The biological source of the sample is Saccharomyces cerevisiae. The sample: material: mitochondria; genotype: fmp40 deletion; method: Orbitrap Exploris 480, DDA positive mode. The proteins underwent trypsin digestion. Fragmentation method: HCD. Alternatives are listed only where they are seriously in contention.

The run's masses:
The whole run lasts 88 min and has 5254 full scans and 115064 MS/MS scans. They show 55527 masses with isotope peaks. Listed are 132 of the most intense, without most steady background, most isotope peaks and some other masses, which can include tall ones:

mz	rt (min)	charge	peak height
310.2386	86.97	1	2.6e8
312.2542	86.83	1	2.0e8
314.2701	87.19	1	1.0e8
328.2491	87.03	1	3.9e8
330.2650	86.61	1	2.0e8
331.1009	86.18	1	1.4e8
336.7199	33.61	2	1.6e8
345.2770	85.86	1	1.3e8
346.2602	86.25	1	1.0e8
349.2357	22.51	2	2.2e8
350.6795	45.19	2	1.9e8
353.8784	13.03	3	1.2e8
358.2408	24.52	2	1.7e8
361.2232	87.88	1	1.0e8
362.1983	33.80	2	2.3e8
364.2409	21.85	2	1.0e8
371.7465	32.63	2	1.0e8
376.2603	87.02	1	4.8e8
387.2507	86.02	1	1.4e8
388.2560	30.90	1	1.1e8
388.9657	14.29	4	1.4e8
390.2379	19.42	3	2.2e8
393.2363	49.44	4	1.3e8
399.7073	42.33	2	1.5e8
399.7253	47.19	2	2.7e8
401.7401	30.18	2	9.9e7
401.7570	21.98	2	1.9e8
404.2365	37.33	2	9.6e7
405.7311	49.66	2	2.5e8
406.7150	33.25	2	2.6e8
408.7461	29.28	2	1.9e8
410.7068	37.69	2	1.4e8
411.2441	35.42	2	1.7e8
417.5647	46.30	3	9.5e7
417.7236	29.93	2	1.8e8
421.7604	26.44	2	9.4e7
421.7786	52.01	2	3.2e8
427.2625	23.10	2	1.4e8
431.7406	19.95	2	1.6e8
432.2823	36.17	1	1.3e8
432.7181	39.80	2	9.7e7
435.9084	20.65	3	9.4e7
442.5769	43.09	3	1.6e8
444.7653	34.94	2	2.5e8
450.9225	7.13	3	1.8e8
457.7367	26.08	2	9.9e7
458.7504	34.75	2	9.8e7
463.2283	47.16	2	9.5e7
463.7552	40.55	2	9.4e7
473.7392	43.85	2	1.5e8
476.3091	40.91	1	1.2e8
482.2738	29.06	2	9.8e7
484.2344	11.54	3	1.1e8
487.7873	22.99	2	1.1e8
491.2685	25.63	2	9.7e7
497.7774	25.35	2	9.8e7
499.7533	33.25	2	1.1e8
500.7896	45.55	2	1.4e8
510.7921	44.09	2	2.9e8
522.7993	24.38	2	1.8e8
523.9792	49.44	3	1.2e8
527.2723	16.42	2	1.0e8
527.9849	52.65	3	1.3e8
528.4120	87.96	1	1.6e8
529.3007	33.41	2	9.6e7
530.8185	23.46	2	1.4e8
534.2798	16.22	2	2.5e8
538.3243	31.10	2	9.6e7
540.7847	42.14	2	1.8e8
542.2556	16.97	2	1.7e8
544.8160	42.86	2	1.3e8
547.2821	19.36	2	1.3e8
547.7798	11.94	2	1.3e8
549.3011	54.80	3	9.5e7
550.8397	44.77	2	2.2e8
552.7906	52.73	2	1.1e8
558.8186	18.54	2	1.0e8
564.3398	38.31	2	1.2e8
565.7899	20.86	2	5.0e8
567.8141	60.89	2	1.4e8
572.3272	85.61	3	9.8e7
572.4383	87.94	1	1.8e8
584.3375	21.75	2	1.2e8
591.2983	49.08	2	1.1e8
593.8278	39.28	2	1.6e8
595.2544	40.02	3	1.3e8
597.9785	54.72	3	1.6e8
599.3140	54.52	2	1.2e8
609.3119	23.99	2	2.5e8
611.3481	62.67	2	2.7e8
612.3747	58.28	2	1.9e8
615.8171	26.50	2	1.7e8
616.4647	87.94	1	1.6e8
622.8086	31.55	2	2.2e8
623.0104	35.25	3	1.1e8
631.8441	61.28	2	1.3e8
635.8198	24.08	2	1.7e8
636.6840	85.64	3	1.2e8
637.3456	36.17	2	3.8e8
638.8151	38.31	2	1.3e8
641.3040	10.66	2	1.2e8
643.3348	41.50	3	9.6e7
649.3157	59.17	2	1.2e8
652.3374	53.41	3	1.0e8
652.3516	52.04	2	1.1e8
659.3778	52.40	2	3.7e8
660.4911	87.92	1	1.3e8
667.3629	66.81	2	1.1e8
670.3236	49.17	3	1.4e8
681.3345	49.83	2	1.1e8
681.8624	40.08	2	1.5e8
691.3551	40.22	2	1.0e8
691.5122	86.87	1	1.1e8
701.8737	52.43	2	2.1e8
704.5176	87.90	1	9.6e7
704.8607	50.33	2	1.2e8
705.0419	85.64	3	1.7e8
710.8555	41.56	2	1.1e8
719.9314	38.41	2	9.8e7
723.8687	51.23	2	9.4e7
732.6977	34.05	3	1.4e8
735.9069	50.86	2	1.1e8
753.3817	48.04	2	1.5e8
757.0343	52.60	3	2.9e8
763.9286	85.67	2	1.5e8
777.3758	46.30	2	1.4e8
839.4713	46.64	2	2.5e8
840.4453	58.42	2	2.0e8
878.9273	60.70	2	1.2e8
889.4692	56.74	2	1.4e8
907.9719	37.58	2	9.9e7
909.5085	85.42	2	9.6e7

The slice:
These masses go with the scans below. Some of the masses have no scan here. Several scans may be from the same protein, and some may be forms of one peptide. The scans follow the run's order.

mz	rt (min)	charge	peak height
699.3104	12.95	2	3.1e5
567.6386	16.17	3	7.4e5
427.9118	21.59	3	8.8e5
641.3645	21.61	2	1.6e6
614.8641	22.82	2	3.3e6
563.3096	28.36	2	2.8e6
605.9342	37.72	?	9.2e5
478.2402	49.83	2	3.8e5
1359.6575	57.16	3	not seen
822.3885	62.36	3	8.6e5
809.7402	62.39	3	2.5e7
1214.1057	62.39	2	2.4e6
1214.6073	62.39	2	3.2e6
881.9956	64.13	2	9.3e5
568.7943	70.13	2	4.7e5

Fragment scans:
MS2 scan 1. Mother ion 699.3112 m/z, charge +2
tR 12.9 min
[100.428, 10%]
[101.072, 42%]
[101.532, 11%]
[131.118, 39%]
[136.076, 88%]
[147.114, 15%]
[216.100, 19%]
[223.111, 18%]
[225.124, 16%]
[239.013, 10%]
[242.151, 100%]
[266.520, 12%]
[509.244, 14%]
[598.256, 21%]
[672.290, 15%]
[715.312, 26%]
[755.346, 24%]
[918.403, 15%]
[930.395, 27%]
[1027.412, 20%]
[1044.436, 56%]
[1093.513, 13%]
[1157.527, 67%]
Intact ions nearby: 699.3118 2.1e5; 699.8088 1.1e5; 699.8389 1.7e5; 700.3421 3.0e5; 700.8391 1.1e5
Fragment ions: imm. Q (101.072) | imm. Y (136.076) | y1+ (147.114) | a2+ (223.111) | y4+ (509.244) | y5+ (672.290) | y7+ (918.403)
Call: YSQTVM[Oxidation]YNTM[Oxidation]K - 90%
From: Mitochondrial fusion and transport protein UGO1 (UGO1, Q03327)

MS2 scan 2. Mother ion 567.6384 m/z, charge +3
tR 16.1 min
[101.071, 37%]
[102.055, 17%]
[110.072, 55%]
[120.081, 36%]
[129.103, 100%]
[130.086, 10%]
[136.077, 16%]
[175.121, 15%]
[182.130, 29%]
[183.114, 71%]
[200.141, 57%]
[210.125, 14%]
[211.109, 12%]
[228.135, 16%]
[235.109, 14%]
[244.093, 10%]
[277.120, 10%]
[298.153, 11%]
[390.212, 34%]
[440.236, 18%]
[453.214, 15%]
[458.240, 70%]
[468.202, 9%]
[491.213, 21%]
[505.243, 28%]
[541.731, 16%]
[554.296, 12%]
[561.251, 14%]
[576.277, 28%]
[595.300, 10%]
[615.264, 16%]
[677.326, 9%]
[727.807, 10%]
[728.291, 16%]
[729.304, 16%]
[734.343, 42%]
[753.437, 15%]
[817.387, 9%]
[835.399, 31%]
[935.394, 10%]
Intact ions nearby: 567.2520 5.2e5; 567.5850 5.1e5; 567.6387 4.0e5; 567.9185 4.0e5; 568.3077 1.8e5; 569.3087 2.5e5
Fragment ions: imm. Q (101.071) | y1+ (175.121) | b2-H2O+ (182.130) | b2-NH3+ (183.114) | b2+ (200.141) | y3+ (390.212) | y4+ (505.243) | int(PLTQN) (554.296) | y5+ (576.277) | y6+ (677.326) | y7+ (734.343) | b7+ (753.437) | y8-H2O+ (817.387) | y8+ (835.399)
Call: AKPLTQNITGTAN[Deamidated]TNR - 95% or AKPLTQNITGTANTN[Deamidated]R - 5%
From: Large ribosomal subunit protein uL14m (MRPL38, P35996)

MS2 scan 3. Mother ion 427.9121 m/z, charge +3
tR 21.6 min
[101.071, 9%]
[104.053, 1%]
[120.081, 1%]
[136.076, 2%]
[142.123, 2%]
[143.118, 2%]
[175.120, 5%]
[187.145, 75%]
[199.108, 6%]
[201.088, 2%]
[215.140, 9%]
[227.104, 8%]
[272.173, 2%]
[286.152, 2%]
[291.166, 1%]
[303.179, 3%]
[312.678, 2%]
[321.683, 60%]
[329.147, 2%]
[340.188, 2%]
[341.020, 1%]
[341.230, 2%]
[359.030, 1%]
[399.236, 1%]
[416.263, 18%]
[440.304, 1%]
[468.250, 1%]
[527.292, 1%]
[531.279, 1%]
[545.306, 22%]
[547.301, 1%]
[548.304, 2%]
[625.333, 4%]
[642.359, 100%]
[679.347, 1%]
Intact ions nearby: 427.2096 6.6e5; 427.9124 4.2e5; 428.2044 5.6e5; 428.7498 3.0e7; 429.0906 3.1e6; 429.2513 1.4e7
Fragment ions: imm. Y (136.076) | y3+ (291.166) | b3+ (341.230) | b4+ (440.304)
Call: RLAVSSTYIGSK - 90%
From: Ubiquinone biosynthesis protein COQ9, mitochondrial (COQ9, Q05779)

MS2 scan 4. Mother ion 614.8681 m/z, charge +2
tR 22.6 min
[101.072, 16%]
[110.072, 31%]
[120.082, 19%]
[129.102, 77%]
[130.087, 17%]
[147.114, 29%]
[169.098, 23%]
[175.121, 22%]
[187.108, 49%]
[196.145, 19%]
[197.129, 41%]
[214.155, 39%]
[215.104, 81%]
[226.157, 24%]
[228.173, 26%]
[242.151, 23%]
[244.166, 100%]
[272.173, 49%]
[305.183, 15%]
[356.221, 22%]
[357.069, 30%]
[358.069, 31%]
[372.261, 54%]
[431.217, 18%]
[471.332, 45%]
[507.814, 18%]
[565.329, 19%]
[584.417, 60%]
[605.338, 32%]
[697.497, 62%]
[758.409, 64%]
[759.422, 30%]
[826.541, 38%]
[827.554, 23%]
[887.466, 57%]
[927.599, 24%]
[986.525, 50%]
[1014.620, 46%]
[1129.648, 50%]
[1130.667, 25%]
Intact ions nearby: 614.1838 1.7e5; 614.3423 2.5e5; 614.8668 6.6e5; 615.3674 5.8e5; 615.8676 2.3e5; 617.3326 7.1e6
Fragment ions: y1-H2O+ (129.102) | y1-NH3+ (130.087) | y1+ (147.114) | a2+ (187.108) | b2+ (215.104) | y2-H2O+ (226.157) | int(VK) (228.173) | y2+ (244.166) | int(ELI) (356.221) | y3+ (372.261) | int(STEL) (431.217) | y4+ (471.332) | y9++ (507.814) | y10++ (565.329) | y5+ (584.417) | y6+ (697.497) | y7+ (826.541) | y8+ (927.599) | y9+ (1014.620) | y10+ (1129.648)
Call: VDSTELIVKPK - 90%
From: Mitochondrial fusion and transport protein UGO1 (UGO1, Q03327)

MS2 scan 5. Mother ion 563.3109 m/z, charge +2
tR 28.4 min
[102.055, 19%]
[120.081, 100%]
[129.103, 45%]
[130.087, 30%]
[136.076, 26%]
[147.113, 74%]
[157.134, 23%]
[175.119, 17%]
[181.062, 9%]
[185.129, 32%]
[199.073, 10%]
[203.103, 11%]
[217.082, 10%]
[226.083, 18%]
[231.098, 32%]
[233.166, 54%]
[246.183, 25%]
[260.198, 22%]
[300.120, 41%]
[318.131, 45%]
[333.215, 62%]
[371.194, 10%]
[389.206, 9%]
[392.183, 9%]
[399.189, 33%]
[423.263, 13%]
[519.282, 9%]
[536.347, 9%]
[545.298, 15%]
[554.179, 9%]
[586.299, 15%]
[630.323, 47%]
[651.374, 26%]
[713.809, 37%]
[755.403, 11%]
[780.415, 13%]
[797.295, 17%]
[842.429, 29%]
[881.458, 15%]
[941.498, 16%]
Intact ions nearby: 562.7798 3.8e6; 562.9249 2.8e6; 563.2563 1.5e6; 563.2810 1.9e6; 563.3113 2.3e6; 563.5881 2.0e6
Fragment ions: y1-H2O+ (129.103) | y1-NH3+ (130.087) | imm. Y (136.076) | y1+ (147.113) | a2+ (157.134) | b2+ (185.129) | y7+ (755.403) | y8+ (842.429) | y9+ (941.498)
Call: LAVSSTYIGSK - 90%
From: Ubiquinone biosynthesis protein COQ9, mitochondrial (COQ9, Q05779)
Likely interfering peptide: ENTEDLYIK (2+, m/z 562.78): y2+ (260.198) | y3+ (423.263) | y4+ (536.347) | y5+ (651.374) | y6+ (780.415)

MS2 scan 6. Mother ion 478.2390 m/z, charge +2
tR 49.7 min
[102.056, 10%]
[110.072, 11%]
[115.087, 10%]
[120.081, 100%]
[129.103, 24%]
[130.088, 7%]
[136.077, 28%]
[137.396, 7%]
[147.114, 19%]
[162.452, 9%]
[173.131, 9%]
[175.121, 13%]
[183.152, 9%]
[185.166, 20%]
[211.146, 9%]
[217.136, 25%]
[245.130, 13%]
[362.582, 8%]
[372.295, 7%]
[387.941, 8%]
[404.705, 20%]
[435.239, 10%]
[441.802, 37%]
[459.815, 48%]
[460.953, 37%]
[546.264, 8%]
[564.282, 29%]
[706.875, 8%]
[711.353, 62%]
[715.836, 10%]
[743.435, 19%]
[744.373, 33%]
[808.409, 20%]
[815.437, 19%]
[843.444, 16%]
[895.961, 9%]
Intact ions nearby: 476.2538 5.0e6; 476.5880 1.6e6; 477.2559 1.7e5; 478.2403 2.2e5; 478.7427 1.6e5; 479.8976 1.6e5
Fragment ions: imm. E (102.056) | imm. F (120.081) | imm. Y (136.077) | y1+ (175.121) | a2+ (217.136) | b2+ (245.130) | y6++ (404.705) | y3+ (435.239) | y4+ (564.282) | y5+ (711.353) | y6+ (808.409)
Call: FPFEYPR - 99%
From: Cardiolipin-specific deacylase 1, mitochondrial (CLD1, P53264)

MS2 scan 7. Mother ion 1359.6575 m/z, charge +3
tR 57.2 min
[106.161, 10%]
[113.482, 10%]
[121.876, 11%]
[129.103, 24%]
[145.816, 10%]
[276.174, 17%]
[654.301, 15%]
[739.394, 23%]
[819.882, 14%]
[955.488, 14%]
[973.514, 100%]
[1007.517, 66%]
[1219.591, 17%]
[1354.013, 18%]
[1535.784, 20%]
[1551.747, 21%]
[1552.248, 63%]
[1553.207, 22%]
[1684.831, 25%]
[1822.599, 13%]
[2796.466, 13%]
Fragment ions: y1-H2O+ (129.103) | int(FK) (276.174) | y7+ (739.394) | b14++ (819.882) | y9-H2O+ (955.488) | y9+ (973.514) | b8+ (1007.517) | b10+ (1219.591) | b28++ (1551.747) | b28++ 13C (1552.248) | y16+ (1684.831)
Call: AQIRPYYDPDSFNAGYSAVFKPDEGVVDPHGYTIASK with an M+2 precursor - 35% or AQIRPYYDPDSFN[Deamidated]AGYSAVFKPDEGVVDPHGYTIASK with an M+1 precursor - 20%
From: Mitochondrial fusion and transport protein UGO1 (UGO1, Q03327), if the peptide is right

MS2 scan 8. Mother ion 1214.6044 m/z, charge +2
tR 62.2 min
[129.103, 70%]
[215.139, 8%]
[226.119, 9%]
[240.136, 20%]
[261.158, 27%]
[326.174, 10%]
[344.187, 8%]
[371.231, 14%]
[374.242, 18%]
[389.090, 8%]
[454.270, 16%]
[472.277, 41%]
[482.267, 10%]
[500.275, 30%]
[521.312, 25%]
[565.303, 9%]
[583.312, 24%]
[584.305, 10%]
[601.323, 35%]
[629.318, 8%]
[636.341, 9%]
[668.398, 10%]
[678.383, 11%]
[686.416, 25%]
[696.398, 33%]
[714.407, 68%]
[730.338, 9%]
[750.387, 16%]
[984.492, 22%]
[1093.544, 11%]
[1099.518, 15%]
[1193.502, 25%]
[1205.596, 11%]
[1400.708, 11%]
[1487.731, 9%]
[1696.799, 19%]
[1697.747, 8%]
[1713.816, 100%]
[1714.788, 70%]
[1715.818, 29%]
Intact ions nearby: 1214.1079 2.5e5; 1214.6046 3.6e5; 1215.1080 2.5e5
Fragment ions: y1-H2O+ (129.103) | a2+ (215.139) | y2+ (261.158) | int(ETL-H2O) (326.174) | int(ETL) (344.187) | b3+ (371.231) | y3+ (374.242) | b4-H2O+ (482.267) | b4+ (500.275) | y4+ (521.312) | b5-H2O+ (583.312) | b5-NH3+ (584.305) | b5+ (601.323) | y5+ (636.341) | a6+ (686.416) | b6-H2O+ (696.398) | b6+ (714.407) | y6+ (750.387) | y8+ (984.492) | y9+ (1099.518) | p-NH3++ (1205.596) | y13+ (1487.731) | y15-NH3+ (1696.799) | y15+ (1713.816)
Call: IEKETLPESTSLDSFNDFLNK with an M+1 precursor - 99%
From: Mitochondrial acidic protein MAM33 (MAM33, P40513)

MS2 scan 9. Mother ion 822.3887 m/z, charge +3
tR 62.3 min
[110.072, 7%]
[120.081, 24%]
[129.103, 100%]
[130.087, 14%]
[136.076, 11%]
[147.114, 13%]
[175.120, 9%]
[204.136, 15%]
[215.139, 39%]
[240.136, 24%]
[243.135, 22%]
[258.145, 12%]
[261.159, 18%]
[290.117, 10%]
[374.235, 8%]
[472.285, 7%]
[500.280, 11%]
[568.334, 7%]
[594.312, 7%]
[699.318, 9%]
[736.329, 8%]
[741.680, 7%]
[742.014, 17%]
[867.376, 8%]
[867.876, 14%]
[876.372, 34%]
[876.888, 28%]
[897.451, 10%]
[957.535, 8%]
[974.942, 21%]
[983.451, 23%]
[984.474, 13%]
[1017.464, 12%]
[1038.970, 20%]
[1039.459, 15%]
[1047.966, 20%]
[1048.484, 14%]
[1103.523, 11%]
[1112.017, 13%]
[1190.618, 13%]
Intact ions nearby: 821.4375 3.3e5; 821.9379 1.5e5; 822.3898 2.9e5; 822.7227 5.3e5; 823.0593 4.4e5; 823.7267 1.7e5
Fragment ions: imm. F (120.081) | y1-H2O+ (129.103) | y1-NH3+ (130.087) | y1+ (147.114) | a2+ (215.139) | int(EK-H2O) (240.136) | b2+ (243.135) | int(EK) (258.145) | y2+ (261.159) | y3+ (374.235) | b4+ (500.280) | y19+++ (741.680) | y19+++ 13C (742.014) | y15-H2O++ (867.376) | y15-NH3++ (867.876) | y15++ (876.372) | y7+ (897.451) | y17-NH3++ (974.942) | y17++ (983.451) | y8+ (984.474) | y18-H2O++ (1038.970) | y18-NH3++ (1039.459) | y18++ (1047.966) | y19-NH3++ (1103.523) | y19++ (1112.017)
Call: IEKETLPESTSLDSFNDFLNK with a calcium ion in place of two protons (+37.947 Da) (unlocalised) - 40%
From: Mitochondrial acidic protein MAM33 (MAM33, P40513), if the peptide is right

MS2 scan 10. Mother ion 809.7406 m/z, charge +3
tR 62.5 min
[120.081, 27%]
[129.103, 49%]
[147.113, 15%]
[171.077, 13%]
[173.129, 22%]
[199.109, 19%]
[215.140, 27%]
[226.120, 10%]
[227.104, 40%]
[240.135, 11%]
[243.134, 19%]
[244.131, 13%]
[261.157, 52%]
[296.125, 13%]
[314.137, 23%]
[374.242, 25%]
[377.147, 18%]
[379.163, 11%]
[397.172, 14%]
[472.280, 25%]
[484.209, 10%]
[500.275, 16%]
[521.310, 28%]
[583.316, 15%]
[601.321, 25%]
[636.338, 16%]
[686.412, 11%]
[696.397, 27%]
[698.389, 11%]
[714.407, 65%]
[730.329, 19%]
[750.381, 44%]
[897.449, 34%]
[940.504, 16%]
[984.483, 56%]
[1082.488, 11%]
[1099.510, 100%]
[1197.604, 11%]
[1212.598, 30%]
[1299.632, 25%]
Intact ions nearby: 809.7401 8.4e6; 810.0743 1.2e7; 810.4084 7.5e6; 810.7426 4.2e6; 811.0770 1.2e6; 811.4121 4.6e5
Fragment ions: imm. F (120.081) | y1-H2O+ (129.103) | y1+ (147.113) | int(PE-CO) (199.109) | a2+ (215.140) | int(PE) (227.104) | b2+ (243.134) | y2-NH3+ (244.131) | y2+ (261.157) | int(PES-H2O) (296.125) | int(PES) (314.137) | y3+ (374.242) | int(FND) (377.147) | a4+ (472.280) | b4+ (500.275) | y4+ (521.310) | b5-H2O+ (583.316) | b5+ (601.321) | y5+ (636.338) | a6+ (686.412) | b6-H2O+ (696.397) | b6+ (714.407) | y6+ (750.381) | y7+ (897.449) | b8+ (940.504) | y8+ (984.483) | y9-NH3+ (1082.488) | y9+ (1099.510) | b11-H2O+ (1197.604) | y10+ (1212.598) | y11+ (1299.632)
Call: IEKETLPESTSLDSFNDFLNK - 99%
From: Mitochondrial acidic protein MAM33 (MAM33, P40513)

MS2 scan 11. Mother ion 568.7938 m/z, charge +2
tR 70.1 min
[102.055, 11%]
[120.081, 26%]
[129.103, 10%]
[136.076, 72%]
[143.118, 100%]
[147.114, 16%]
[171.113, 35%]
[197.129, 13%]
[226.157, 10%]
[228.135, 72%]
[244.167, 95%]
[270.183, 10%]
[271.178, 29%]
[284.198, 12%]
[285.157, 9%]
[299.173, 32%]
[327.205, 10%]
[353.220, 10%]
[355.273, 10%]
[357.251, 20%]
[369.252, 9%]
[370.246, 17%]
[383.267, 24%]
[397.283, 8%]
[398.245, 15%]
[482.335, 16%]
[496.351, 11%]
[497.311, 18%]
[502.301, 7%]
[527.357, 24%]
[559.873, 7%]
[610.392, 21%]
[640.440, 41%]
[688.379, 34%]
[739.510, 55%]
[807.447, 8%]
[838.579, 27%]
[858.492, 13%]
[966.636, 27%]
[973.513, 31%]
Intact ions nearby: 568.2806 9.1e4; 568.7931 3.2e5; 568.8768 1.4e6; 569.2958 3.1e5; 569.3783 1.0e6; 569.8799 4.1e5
Fragment ions: imm. Y (136.076) | y2-NH3+ (271.178) | y3-NH3+ (370.246) | y4+ (502.301) | y5+ (688.379) | y7+ (858.492) | y8+ (973.513)
Call: YN[Deamidated]GIWDVIR - 99%
From: Mitochondrial fusion and transport protein UGO1 (UGO1, Q03327)

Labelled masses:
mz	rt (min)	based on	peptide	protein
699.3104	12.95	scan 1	YSQTVM[Oxidation]YNTM[Oxidation]K	UGO1
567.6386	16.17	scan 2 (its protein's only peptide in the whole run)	AKPLTQNITGTAN[Deamidated]TNR (site uncertain)	MRPL38 (rests on one peptide)
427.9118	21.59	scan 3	RLAVSSTYIGSK	COQ9
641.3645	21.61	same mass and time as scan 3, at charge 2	RLAVSSTYIGSK	COQ9
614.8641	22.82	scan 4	VDSTELIVKPK	UGO1
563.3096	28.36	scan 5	LAVSSTYIGSK	COQ9
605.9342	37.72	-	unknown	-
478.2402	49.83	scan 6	FPFEYPR	CLD1
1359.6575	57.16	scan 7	AQIRPYYDPDSFNAGYSAVFKPDEGVVDPHGYTIASK with an M+2 precursor (only a guess)	UGO1, if the peptide is right
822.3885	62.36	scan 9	IEKETLPESTSLDSFNDFLNK, carrying a calcium ion in place of two protons (+37.947 Da) at an undetermined site (only a guess)	MAM33, if the peptide is right
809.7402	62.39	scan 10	IEKETLPESTSLDSFNDFLNK	MAM33
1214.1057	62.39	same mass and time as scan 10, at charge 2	IEKETLPESTSLDSFNDFLNK	MAM33
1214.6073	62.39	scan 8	IEKETLPESTSLDSFNDFLNK with an M+1 precursor	MAM33
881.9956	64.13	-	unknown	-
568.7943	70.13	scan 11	YN[Deamidated]GIWDVIR	UGO1

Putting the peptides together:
- Scans 1, 4 and 11: 3 peptides of Mitochondrial fusion and transport protein UGO1 (UGO1, Q03327). These scans cover residues 394-404, 440-450 and 452-460 of its 502 residues. Scan 7 may belong here too.
- Scans 3 and 5: 2 peptides of Ubiquinone biosynthesis protein COQ9, mitochondrial (COQ9, Q05779). These scans cover residues 192-203 of its 260 residues.